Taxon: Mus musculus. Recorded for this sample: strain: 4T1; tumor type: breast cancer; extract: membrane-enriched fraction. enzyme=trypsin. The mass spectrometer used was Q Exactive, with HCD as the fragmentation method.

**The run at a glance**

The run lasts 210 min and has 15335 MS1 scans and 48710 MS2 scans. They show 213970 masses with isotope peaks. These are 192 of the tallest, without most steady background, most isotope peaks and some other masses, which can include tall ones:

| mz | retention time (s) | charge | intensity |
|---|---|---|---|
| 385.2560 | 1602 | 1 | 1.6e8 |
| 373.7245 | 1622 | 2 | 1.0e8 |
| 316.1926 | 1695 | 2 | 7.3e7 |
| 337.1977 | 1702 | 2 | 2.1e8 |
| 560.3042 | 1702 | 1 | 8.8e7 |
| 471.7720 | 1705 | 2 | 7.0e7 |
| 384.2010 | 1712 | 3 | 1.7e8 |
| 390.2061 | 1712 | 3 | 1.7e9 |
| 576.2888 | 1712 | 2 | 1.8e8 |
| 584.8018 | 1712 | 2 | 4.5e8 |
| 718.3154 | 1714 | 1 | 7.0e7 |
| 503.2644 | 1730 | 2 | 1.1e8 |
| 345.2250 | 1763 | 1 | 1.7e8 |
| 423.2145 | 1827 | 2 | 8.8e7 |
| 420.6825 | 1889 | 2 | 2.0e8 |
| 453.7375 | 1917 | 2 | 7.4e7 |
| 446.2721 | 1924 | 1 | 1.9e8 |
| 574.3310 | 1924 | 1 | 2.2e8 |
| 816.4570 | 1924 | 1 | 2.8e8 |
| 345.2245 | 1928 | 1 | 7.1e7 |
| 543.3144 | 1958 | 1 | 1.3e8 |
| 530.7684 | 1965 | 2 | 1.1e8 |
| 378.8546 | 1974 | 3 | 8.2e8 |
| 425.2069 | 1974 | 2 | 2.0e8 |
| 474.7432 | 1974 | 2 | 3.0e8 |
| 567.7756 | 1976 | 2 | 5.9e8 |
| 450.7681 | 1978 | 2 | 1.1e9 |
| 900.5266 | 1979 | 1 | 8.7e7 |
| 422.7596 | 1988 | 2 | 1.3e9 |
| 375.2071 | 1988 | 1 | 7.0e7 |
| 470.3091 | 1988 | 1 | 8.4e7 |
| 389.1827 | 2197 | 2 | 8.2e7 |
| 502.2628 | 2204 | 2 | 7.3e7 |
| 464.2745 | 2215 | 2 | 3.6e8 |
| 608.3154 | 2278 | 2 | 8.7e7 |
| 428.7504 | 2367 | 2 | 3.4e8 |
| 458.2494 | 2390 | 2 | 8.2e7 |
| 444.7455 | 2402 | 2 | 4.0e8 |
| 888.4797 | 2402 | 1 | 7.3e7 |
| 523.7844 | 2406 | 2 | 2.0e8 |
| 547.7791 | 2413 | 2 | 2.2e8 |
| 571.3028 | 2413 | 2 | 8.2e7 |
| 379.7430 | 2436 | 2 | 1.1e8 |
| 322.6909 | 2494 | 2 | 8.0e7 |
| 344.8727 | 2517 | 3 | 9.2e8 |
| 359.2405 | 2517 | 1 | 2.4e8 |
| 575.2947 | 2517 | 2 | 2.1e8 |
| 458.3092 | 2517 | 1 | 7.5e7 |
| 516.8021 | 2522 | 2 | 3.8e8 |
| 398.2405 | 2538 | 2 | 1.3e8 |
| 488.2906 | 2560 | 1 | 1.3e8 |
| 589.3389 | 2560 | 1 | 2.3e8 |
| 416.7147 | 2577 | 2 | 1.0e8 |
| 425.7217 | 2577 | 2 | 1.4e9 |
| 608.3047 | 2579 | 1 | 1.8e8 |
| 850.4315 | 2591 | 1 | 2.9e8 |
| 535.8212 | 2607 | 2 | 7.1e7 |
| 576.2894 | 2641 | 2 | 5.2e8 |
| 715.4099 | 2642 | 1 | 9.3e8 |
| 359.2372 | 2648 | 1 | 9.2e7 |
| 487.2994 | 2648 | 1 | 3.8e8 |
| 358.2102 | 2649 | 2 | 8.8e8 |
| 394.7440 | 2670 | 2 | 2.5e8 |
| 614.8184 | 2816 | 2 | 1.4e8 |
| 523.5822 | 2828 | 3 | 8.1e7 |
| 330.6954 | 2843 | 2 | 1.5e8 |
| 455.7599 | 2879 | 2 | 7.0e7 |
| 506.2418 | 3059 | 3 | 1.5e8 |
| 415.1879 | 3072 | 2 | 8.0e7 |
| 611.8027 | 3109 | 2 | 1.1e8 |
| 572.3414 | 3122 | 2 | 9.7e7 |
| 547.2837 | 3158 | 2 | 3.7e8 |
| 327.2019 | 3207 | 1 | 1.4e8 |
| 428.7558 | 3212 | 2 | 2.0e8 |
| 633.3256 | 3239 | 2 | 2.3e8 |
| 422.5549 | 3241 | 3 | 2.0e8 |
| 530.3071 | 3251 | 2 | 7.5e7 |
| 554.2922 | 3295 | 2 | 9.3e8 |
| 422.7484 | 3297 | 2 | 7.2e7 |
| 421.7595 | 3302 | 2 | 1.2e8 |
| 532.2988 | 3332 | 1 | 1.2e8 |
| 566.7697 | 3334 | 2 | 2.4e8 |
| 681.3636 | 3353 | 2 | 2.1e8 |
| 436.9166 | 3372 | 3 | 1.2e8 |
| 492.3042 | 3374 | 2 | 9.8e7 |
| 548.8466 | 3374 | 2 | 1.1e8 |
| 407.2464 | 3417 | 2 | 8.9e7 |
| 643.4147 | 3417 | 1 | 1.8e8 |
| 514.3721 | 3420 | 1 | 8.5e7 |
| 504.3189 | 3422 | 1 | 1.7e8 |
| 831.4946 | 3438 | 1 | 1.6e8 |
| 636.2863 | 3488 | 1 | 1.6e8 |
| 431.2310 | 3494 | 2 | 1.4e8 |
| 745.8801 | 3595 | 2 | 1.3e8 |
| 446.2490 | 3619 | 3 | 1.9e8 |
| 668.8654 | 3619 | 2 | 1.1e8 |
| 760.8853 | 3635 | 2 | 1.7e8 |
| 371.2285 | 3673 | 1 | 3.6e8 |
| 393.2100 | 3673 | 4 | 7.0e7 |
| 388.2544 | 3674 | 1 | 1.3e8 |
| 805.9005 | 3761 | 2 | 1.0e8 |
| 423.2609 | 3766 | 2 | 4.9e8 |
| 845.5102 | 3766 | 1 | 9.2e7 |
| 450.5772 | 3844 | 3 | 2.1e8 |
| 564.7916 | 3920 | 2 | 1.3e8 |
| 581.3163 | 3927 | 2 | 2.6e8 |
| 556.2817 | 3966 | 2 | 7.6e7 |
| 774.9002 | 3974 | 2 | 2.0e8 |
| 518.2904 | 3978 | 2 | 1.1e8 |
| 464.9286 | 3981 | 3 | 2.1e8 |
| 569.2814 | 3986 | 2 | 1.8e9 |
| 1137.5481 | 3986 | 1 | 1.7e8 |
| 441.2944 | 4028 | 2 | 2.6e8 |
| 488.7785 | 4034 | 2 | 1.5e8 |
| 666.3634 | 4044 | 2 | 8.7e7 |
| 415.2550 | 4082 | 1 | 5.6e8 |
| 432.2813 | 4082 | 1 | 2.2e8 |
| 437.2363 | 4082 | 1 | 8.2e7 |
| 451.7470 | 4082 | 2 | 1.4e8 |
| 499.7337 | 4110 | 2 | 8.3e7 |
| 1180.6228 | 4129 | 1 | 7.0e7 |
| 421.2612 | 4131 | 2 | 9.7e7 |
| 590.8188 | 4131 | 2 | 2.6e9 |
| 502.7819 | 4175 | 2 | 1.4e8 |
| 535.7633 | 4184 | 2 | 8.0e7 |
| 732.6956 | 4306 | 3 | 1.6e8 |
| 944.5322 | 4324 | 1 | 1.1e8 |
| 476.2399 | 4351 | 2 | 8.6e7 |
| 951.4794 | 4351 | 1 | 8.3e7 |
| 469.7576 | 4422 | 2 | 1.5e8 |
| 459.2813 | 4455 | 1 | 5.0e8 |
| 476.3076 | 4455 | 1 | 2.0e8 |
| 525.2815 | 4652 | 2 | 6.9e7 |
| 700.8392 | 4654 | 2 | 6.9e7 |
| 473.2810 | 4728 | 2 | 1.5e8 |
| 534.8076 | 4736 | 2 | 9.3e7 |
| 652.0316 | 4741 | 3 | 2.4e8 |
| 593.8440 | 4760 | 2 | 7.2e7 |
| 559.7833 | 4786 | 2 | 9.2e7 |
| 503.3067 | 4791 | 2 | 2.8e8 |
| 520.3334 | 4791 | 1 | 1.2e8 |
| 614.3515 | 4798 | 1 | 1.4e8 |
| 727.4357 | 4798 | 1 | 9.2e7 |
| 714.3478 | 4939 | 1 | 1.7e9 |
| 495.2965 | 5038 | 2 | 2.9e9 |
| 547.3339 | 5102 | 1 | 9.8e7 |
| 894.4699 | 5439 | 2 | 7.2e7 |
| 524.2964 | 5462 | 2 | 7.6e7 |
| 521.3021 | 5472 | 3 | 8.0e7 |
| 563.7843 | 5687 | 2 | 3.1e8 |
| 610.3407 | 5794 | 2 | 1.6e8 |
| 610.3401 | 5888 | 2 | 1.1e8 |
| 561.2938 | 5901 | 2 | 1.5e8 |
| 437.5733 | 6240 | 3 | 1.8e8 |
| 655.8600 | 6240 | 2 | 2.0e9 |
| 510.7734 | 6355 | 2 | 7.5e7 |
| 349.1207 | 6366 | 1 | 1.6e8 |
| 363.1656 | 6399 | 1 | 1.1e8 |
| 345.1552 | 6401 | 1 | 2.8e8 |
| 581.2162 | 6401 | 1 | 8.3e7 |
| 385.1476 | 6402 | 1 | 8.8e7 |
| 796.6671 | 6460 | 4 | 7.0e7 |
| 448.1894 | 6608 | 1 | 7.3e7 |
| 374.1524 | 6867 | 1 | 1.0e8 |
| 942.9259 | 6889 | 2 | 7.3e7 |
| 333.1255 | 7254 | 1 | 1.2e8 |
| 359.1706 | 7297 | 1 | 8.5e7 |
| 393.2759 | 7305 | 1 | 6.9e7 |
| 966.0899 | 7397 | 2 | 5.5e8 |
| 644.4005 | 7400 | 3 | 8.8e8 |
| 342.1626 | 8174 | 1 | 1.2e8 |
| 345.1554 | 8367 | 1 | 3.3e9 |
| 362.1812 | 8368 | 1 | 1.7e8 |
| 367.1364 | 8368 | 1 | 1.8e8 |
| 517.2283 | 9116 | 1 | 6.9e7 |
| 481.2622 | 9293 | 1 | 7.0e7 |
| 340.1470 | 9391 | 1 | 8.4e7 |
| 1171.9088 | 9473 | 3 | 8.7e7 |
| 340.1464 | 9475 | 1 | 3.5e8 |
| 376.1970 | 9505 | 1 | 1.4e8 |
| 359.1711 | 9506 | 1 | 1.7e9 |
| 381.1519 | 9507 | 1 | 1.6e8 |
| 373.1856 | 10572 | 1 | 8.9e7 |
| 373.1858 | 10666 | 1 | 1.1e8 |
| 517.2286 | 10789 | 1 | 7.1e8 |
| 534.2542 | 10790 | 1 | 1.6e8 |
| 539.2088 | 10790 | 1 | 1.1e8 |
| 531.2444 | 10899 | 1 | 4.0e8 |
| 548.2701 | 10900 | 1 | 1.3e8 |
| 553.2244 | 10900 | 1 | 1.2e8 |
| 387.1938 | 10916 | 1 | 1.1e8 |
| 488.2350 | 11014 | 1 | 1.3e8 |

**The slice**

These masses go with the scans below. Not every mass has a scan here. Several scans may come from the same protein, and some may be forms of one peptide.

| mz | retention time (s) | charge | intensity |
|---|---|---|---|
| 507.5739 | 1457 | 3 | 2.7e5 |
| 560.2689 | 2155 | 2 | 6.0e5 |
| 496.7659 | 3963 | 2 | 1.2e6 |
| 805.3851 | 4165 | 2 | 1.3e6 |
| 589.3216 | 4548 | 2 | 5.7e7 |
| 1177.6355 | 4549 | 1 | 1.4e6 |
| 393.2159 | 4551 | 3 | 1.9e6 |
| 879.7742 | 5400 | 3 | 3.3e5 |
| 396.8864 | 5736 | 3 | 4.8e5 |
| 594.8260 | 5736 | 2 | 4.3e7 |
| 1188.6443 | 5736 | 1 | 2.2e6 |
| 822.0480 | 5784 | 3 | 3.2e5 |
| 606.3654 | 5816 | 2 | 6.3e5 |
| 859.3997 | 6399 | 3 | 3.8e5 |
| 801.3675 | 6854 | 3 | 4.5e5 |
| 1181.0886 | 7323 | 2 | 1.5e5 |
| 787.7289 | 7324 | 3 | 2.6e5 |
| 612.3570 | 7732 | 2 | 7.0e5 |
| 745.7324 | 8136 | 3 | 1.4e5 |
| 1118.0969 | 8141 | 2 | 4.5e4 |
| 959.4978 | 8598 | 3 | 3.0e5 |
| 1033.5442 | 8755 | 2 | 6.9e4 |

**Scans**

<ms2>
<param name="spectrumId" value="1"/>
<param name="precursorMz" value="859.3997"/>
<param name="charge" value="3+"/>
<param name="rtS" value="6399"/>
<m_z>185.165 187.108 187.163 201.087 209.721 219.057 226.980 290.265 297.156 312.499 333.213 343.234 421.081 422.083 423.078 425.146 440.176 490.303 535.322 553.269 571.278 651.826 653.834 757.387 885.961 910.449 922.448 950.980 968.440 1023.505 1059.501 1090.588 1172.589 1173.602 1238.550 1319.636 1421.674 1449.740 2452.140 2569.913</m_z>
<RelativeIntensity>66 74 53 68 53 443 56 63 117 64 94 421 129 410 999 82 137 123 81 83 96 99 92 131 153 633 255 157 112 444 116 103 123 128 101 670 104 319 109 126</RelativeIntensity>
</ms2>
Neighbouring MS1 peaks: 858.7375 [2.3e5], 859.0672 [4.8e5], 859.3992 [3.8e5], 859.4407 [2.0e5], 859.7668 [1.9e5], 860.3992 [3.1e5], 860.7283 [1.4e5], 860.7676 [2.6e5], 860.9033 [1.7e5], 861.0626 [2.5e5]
Best candidate: SVSDSILEC(cam)YTPAQTTSDEFPVK via the M+2 peak
Estimated probability: 0.70
Other candidates: SVSDSILEC(cam)YTPAQ(deam)TTSDEFPVK via the M+1 peak, 0.15
The 1 Da shift has two readings: isotope or deamidation.
Source protein: Hepatocyte growth factor receptor (Met, P16056)
Fragment annotation, taking the likeliest candidate: 343.23 is y3 | 490.30 is y4 | 922.45 is y8 | 1023.51 is y9 | 1319.64 is y12 | 187.11 is b2 | 651.83 is y12-NH3++ | 571.28 is b6-H2O | 297.16 is PAQ internal | 425.15 is C(cam)YT internal

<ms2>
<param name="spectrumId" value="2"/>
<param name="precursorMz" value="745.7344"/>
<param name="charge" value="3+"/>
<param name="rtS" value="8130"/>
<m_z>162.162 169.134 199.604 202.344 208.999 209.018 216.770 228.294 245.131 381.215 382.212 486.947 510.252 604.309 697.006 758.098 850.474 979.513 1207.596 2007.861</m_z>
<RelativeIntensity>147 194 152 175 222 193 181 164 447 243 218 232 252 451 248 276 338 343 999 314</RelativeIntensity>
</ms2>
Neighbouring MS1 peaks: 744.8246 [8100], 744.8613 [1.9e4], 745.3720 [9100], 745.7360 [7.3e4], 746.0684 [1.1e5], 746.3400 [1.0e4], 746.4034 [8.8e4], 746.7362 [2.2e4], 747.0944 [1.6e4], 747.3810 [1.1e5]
Best candidate: LMISAGQLTLPMEAGLVEFSK
Estimated probability: 0.90
Source protein: Lysophosphatidylcholine acyltransferase 2 (Lpcat2, Q8BYI6)
Fragment annotation: 381.22 is y3 | 510.25 is y4 | 850.47 is y8 | 979.51 is y9 | 1207.60 is y11 | 604.31 is y11++ | 245.13 is b2

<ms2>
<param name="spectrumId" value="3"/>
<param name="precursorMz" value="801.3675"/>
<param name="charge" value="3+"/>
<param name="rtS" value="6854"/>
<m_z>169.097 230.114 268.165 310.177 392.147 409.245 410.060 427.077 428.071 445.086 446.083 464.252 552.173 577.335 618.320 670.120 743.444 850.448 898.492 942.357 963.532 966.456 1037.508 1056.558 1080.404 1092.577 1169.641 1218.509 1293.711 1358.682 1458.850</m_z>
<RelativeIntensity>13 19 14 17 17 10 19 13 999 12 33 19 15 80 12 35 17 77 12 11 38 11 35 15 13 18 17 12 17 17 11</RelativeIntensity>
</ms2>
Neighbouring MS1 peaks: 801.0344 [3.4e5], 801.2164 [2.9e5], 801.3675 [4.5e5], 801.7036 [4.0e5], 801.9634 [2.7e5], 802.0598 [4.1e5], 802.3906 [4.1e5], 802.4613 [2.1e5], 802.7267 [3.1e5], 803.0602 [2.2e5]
Best candidate: FDEC(cam)PSGTWTQEIC(cam)LPAVYK via the M+1 peak
Estimated probability: 0.90
Source protein: Hepatocyte growth factor receptor (Met, P16056)
Fragment annotation: 310.18 is y2 | 409.25 is y3 | 577.34 is y5 | 850.45 is y7 | 963.53 is y8 | 1092.58 is y9 | 392.15 is b3 | 552.17 is b4 | 1080.40 is b9

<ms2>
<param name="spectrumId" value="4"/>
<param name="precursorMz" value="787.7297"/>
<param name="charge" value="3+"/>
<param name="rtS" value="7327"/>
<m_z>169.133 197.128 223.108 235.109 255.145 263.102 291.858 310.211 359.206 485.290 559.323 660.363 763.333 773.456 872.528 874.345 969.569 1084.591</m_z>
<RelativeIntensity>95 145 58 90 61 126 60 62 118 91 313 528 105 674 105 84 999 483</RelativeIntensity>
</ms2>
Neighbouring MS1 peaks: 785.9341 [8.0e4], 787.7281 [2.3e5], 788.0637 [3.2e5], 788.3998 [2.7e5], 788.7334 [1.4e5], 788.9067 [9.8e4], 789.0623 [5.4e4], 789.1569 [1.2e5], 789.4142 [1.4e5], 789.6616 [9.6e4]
Best candidate: ETTQYSAFSYVDPVITSISPR
Estimated probability: 0.90
Source protein: Hepatocyte growth factor receptor (Met, P16056)
Fragment annotation: 359.21 is y3 | 559.32 is y5 | 660.36 is y6 | 773.46 is y7 | 872.53 is y8 | 969.57 is y9 | 485.29 is y9++ | 1084.59 is y10 | 255.15 is y2-NH3 | 763.33 is b7-H2O | 169.13 is PV-CO internal | 197.13 is PV internal | 235.11 is FS internal | 310.21 is PVI internal

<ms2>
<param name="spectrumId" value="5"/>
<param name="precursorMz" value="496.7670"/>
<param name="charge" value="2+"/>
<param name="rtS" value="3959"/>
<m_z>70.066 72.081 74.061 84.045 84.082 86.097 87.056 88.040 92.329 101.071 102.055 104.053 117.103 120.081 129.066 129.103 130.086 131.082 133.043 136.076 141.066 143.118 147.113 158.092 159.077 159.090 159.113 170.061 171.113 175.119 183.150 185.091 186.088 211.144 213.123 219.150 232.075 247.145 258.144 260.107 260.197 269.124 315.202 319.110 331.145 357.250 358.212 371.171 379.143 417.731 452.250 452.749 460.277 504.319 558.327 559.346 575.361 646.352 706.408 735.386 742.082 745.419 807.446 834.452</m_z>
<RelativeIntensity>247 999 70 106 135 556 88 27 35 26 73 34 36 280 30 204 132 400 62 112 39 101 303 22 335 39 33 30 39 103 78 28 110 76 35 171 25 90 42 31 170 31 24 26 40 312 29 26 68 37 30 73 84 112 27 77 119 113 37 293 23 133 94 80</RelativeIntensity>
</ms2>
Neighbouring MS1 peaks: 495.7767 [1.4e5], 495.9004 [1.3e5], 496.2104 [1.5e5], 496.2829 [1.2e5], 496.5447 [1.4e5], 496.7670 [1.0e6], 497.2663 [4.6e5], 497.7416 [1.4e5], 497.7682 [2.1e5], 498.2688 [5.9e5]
Best candidate: SAVC(cam)AFPIK
Estimated probability: 0.99
Source protein: Hepatocyte growth factor receptor (Met, P16056)
Fragment annotation: 147.11 is y1 | 260.20 is y2 | 357.25 is y3 | 504.32 is y4 | 575.36 is y5 | 735.39 is y6 | 834.45 is y7 | 417.73 is y7++ | 159.08 is b2 | 258.14 is b3 | 129.10 is y1-H2O | 130.09 is y1-NH3 | 558.33 is y5-NH3 | 141.07 is b2-H2O | 131.08 is a2 | 143.12 is AV-CO internal | 171.11 is AV internal | 183.15 is PI-CO internal | 211.14 is PI internal | 232.08 is C(cam)A internal | 260.11 is VC(cam) internal | 331.15 is AVC(cam) internal | 358.21 is FPI internal | 379.14 is C(cam)AF internal | 70.07 is imm(P) | 72.08 is imm(V) | 84.08 is imm(K-NH3) | 86.10 is imm(L/I) | 120.08 is imm(F) | 133.04 is imm(C(cam))

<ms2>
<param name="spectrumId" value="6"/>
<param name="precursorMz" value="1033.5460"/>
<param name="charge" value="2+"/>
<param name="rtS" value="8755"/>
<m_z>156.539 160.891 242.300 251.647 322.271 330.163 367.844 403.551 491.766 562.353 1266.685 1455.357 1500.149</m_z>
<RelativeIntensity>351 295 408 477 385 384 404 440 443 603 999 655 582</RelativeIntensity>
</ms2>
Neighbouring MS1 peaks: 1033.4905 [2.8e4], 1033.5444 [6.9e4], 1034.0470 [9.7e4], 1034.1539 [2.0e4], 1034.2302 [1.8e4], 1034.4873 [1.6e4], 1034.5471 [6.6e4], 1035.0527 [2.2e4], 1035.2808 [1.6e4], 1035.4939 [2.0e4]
Best candidate: ITDIEEVSQFLTEGIIMK
Estimated probability: 0.60
Source protein: Hepatocyte growth factor receptor (Met, P16056), if the peptide is right
Fragment annotation: 1266.69 is y11 | 330.16 is b3

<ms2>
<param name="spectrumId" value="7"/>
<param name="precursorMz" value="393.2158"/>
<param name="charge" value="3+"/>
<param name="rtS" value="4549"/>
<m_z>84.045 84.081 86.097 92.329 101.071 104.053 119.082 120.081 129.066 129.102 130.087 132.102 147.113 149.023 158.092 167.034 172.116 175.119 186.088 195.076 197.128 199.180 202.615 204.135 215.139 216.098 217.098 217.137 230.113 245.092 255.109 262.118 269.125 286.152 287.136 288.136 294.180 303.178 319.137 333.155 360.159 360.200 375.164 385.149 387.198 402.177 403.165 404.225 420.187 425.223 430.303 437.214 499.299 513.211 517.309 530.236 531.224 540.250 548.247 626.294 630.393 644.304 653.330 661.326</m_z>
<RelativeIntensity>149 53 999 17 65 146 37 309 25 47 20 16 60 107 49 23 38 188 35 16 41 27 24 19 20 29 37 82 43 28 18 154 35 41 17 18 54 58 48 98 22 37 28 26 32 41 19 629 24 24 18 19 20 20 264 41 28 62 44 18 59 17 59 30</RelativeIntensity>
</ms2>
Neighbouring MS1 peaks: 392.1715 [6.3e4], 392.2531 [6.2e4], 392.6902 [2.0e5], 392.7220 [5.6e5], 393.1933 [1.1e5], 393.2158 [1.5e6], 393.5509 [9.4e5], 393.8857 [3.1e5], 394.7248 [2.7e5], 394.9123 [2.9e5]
Best candidate: FNASQLITQR
Estimated probability: 0.99
Source protein: Prohibitin-2 (Phb2, O35129)
Fragment annotation: 175.12 is y1 | 303.18 is y2 | 404.23 is y3 | 202.62 is y3++ | 517.31 is y4 | 630.39 is y5 | 262.12 is b2 | 333.16 is b3 | 420.19 is b4 | 548.25 is b5 | 661.33 is b6 | 158.09 is y1-NH3 | 286.15 is y2-NH3 | 387.20 is y3-NH3 | 499.30 is y4-H2O | 245.09 is b2-NH3 | 402.18 is b4-H2O | 403.17 is b4-NH3 | 530.24 is b5-H2O | 531.22 is b5-NH3 | 644.30 is b6-NH3 | 186.09 is NA internal | 197.13 is IT-H2O internal | 215.14 is IT internal | 216.10 is SQ internal | 230.11 is TQ internal | 269.13 is ASQ-H2O internal | 287.14 is ASQ internal | 84.05 is imm(Q-NH3) | 86.10 is imm(L/I) | 101.07 is imm(Q) | 120.08 is imm(F)

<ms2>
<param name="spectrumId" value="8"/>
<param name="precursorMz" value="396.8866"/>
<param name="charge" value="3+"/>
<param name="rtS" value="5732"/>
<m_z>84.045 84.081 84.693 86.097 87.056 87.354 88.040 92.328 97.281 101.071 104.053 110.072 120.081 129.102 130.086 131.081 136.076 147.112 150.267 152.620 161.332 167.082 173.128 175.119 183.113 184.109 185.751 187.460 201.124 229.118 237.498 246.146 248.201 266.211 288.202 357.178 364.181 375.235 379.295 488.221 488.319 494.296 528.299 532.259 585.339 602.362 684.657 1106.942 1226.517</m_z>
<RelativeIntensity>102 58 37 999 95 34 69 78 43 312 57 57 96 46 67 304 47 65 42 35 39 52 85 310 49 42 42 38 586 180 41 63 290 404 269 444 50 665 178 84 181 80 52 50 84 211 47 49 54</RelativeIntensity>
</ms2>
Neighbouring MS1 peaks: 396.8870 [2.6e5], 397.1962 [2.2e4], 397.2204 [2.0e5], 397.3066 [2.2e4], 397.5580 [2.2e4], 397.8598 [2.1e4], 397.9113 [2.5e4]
Best candidate: DLQMVNISLR
Estimated probability: 0.99
Source protein: Prohibitin-2 (Phb2, O35129)
Fragment annotation: 175.12 is y1 | 288.20 is y2 | 375.24 is y3 | 488.32 is y4 | 602.36 is y5 | 229.12 is b2 | 357.18 is b3 | 488.22 is b4 | 585.34 is y5-NH3 | 88.04 is a1 | 201.12 is a2 | 84.05 is imm(Q-NH3) | 86.10 is imm(L/I) | 87.06 is imm(N) | 101.07 is imm(Q) | 104.05 is imm(M)

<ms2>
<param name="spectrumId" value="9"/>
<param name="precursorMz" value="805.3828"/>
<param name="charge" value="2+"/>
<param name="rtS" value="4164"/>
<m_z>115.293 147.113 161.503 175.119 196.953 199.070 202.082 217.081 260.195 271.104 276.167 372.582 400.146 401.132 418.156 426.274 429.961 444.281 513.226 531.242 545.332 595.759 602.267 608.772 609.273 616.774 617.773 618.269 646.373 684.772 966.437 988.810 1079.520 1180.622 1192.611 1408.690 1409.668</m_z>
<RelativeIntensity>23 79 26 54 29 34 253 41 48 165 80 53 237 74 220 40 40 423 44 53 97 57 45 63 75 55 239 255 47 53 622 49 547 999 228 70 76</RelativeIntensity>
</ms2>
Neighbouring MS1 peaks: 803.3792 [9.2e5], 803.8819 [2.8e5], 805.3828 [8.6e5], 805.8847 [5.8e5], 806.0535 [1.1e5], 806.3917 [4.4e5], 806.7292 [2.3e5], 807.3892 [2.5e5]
Best candidate: SNSEIIC(cam)C(cam)TTPSLK
Estimated probability: 0.99
Source protein: Hepatocyte growth factor receptor (Met, P16056)
Fragment annotation: 147.11 is y1 | 260.20 is y2 | 444.28 is y4 | 545.33 is y5 | 646.37 is y6 | 966.44 is y8 | 1079.52 is y9 | 1192.61 is y10 | 1408.69 is y12 | 202.08 is b2 | 418.16 is b4 | 531.24 is b5 | 426.27 is y4-H2O | 271.10 is b3-H2O | 400.15 is b4-H2O | 401.13 is b4-NH3 | 513.23 is b5-H2O | 199.07 is SE-H2O internal | 217.08 is SE internal

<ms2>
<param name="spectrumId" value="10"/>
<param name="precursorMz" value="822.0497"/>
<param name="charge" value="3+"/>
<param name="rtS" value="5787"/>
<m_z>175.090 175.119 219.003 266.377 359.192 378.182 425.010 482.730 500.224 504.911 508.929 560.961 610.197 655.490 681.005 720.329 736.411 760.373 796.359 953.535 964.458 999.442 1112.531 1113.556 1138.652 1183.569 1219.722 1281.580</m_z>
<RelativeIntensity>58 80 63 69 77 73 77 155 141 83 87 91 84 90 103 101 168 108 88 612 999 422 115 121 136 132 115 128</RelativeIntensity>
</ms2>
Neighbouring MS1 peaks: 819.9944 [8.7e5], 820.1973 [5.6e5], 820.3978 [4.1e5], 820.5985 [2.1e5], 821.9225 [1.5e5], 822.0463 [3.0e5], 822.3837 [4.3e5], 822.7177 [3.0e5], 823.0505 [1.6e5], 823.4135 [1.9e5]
Best candidate: MAFAQHQANIAGMEPFDNLC(cam)AK
Estimated probability: 0.90
Source protein: Chloride channel CLIC-like protein 1 (Clcc1, Q99LI2)
Fragment annotation: 378.18 is y3 | 720.33 is y6 | 964.46 is y8 | 482.73 is y8++ | 1281.58 is y11 | 999.44 is b9 | 500.22 is b9++ | 1112.53 is b10 | 1183.57 is b11 | 796.36 is b7-H2O | 175.09 is a2

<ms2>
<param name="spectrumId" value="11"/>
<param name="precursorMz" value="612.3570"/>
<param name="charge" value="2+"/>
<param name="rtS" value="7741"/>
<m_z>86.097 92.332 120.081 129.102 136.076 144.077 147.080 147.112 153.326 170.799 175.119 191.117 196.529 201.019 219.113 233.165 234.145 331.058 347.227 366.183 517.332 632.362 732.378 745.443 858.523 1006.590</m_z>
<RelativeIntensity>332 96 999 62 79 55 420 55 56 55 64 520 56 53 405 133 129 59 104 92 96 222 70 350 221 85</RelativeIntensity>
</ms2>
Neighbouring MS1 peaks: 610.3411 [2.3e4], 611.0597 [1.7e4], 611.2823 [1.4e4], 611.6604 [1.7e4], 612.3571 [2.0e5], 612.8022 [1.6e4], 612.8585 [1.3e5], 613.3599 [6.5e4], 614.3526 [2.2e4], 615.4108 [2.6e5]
Best candidate: AFFLLDGILSK
Estimated probability: 0.99
Source protein: Hepatocyte growth factor receptor (Met, P16056)
Fragment annotation: 147.11 is y1 | 234.15 is y2 | 347.23 is y3 | 517.33 is y5 | 632.36 is y6 | 745.44 is y7 | 858.52 is y8 | 219.11 is b2 | 366.18 is b3 | 129.10 is y1-H2O | 191.12 is a2 | 86.10 is imm(L/I) | 120.08 is imm(F)

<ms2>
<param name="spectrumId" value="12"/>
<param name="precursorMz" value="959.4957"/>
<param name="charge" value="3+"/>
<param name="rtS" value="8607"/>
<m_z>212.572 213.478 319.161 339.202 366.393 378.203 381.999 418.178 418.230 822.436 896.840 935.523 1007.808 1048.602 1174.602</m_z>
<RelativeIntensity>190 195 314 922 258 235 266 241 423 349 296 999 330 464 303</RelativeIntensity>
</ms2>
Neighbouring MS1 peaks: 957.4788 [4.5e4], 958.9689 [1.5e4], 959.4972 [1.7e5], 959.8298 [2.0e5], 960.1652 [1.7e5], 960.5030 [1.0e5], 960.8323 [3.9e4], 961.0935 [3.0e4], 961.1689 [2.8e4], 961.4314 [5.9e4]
Best candidate: AGGSAPEAAGSAEAPLQYSLLLQYLVGDK
Estimated probability: 0.60
Source protein: Mitochondrial import inner membrane translocase subunit Tim22 (Timm22, Q9CQ85), if the peptide is right
Fragment annotation: 319.16 is y3 | 418.23 is y4 | 822.44 is y7 | 935.52 is y8 | 1048.60 is y9 | 339.20 is PLQ internal

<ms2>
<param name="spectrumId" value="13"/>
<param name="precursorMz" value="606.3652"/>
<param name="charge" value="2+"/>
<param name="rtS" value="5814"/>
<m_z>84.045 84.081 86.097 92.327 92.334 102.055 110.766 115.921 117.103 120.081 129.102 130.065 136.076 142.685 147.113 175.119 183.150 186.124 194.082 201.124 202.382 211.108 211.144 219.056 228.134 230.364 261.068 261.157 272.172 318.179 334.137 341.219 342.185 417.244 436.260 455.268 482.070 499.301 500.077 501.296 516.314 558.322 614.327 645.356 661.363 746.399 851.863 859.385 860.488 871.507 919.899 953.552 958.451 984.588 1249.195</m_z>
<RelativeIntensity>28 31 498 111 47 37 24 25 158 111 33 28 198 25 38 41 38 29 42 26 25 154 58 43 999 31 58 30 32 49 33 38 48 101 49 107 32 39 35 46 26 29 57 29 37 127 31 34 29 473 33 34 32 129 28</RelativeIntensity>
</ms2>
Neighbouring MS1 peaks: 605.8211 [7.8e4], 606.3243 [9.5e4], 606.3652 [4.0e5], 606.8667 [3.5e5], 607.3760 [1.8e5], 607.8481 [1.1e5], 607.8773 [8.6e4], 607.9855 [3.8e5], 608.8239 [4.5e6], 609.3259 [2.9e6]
Best candidate: VQIPIMLVGNK
Estimated probability: 0.99
Source protein: GTP-binding protein Rheb (Rheb, Q921J2)
Fragment annotation: 147.11 is y1 | 261.16 is y2 | 318.18 is y3 | 417.24 is y4 | 661.36 is y6 | 871.51 is y8 | 436.26 is y8++ | 984.59 is y9 | 228.13 is b2 | 341.22 is b3 | 129.10 is y1-H2O | 211.11 is b2-NH3 | 183.15 is IP-CO internal | 211.14 is IP internal | 342.19 is PIM internal | 455.27 is IPIM internal | 84.05 is imm(Q-NH3) | 84.08 is imm(K-NH3) | 86.10 is imm(L/I)

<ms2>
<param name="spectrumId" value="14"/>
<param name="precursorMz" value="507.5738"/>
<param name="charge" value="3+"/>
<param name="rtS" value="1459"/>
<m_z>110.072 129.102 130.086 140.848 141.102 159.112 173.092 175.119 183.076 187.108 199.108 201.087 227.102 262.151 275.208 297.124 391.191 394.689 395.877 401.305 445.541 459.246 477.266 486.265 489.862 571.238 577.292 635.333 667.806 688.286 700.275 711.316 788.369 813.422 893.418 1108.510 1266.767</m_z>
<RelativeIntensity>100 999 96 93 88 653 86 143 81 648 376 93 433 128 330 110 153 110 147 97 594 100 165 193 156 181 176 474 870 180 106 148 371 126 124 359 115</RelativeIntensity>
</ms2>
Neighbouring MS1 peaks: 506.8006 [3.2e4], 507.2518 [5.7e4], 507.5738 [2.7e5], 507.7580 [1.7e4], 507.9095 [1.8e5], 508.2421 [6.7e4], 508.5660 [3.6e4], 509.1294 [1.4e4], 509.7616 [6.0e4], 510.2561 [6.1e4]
Best candidate: VSPESQEEGTSDKK
Estimated probability: 0.99
Source protein: Lysophosphatidylcholine acyltransferase 2 (Lpcat2, Q8BYI6)
Fragment annotation: 275.21 is y2 | 477.27 is y4 | 635.33 is y6 | 893.42 is y8 | 1108.51 is y10 | 667.81 is y12++ | 445.54 is y12+++ | 711.32 is y13++ | 187.11 is b2 | 129.10 is y1-H2O | 130.09 is y1-NH3 | 159.11 is a2 | 199.11 is PE-CO internal | 227.10 is PE internal | 571.24 is PESQE internal | 700.28 is PESQEE internal

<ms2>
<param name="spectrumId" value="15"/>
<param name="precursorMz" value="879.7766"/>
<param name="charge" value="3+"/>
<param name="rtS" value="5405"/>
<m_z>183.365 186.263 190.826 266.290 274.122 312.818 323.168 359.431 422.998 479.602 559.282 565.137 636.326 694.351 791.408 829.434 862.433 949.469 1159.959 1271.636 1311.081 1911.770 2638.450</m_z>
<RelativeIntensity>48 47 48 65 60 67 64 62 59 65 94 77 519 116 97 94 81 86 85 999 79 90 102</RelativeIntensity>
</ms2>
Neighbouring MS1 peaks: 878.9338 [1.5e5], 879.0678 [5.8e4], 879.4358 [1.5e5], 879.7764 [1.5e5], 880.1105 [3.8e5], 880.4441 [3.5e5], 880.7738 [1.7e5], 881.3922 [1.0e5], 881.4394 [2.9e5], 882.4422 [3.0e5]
Best candidate: C(cam)LQLGTPGSGPAAGVPGPASASGLSAGSGR
Estimated probability: 0.60
Source protein: Uncharacterized protein KIAA2013 (Kiaa2013, Q91X21), if the peptide is right
Fragment annotation: 791.41 is y9 | 862.43 is y10 | 949.47 is y11 | 559.28 is y13++ | 1271.64 is y15 | 636.33 is y15++ | 274.12 is b2

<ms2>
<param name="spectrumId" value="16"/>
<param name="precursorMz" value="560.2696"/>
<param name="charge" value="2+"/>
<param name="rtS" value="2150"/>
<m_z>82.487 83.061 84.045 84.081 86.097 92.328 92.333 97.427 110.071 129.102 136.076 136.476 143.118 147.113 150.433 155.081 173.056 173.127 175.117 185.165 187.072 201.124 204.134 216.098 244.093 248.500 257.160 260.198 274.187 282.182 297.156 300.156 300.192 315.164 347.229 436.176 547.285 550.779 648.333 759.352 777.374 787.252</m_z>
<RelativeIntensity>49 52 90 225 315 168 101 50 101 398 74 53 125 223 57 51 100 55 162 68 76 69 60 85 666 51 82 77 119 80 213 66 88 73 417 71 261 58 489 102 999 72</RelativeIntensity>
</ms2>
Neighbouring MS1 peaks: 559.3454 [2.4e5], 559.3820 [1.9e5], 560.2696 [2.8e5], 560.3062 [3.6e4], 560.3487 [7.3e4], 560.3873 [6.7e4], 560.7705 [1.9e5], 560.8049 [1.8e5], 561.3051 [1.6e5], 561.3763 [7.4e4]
Best candidate: GDAVETGSEVR
Estimated probability: 0.99
Source protein: A-kinase anchoring protein 17A (Akap17a, A0AAA9WW07)
Fragment annotation: 175.12 is y1 | 274.19 is y2 | 547.29 is y5 | 648.33 is y6 | 777.37 is y7 | 173.06 is b2 | 244.09 is b3 | 257.16 is y2-NH3 | 216.10 is a3 | 187.07 is DA internal | 300.16 is AVE internal | 84.05 is imm(E-H2O)

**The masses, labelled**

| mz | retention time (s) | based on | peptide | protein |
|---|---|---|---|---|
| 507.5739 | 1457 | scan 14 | VSPESQEEGTSDKK | Lpcat2 |
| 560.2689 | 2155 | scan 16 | GDAVETGSEVR | Akap17a |
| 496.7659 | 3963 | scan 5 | SAVC(cam)AFPIK | Met |
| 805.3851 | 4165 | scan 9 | SNSEIIC(cam)C(cam)TTPSLK | Met |
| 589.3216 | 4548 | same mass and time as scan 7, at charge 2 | FNASQLITQR | Phb2 |
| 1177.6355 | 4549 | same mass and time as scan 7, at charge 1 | FNASQLITQR | Phb2 |
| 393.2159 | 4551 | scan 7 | FNASQLITQR | Phb2 |
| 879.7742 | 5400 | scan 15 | C(cam)LQLGTPGSGPAAGVPGPASASGLSAGSGR (uncertain) | Kiaa2013, if the peptide is right |
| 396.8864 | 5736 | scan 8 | DLQMVNISLR | Phb2 |
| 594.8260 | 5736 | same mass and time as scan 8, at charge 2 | DLQMVNISLR | Phb2 |
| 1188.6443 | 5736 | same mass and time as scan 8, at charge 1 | DLQMVNISLR | Phb2 |
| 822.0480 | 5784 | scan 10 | MAFAQHQANIAGMEPFDNLC(cam)AK | Clcc1 |
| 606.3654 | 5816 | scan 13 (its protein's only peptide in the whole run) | VQIPIMLVGNK | Rheb (rests on one peptide) |
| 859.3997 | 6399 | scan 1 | SVSDSILEC(cam)YTPAQTTSDEFPVK via the M+2 peak (uncertain) | Met |
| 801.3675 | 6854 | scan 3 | FDEC(cam)PSGTWTQEIC(cam)LPAVYK via the M+1 peak | Met |
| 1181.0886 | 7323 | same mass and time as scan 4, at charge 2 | ETTQYSAFSYVDPVITSISPR | Met |
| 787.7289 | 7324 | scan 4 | ETTQYSAFSYVDPVITSISPR | Met |
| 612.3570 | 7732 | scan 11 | AFFLLDGILSK | Met |
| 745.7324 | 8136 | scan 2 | LMISAGQLTLPMEAGLVEFSK | Lpcat2 |
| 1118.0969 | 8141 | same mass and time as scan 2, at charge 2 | LMISAGQLTLPMEAGLVEFSK | Lpcat2 |
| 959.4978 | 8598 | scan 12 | AGGSAPEAAGSAEAPLQYSLLLQYLVGDK (uncertain) | Timm22, if the peptide is right |
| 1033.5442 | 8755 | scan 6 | ITDIEEVSQFLTEGIIMK (uncertain) | Met, if the peptide is right |

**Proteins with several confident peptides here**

- Scans 1, 3, 4, 5, 9 and 11: 6 peptides of Hepatocyte growth factor receptor (Met, P16056). These scans cover residues 359-367, 547-566, 644-664, 700-722, 793-806 and 818-828 of its 1379 residues. Scan 6 may belong here too.
- Scans 2 and 14: 2 peptides of Lysophosphatidylcholine acyltransferase 2 (Lpcat2, Q8BYI6). These scans cover residues 328-348 and 529-542 of its 544 residues.
- Scans 7 and 8: 2 peptides of Prohibitin-2 (Phb2, O35129). These scans cover residues 98-107 and 148-157 of its 299 residues.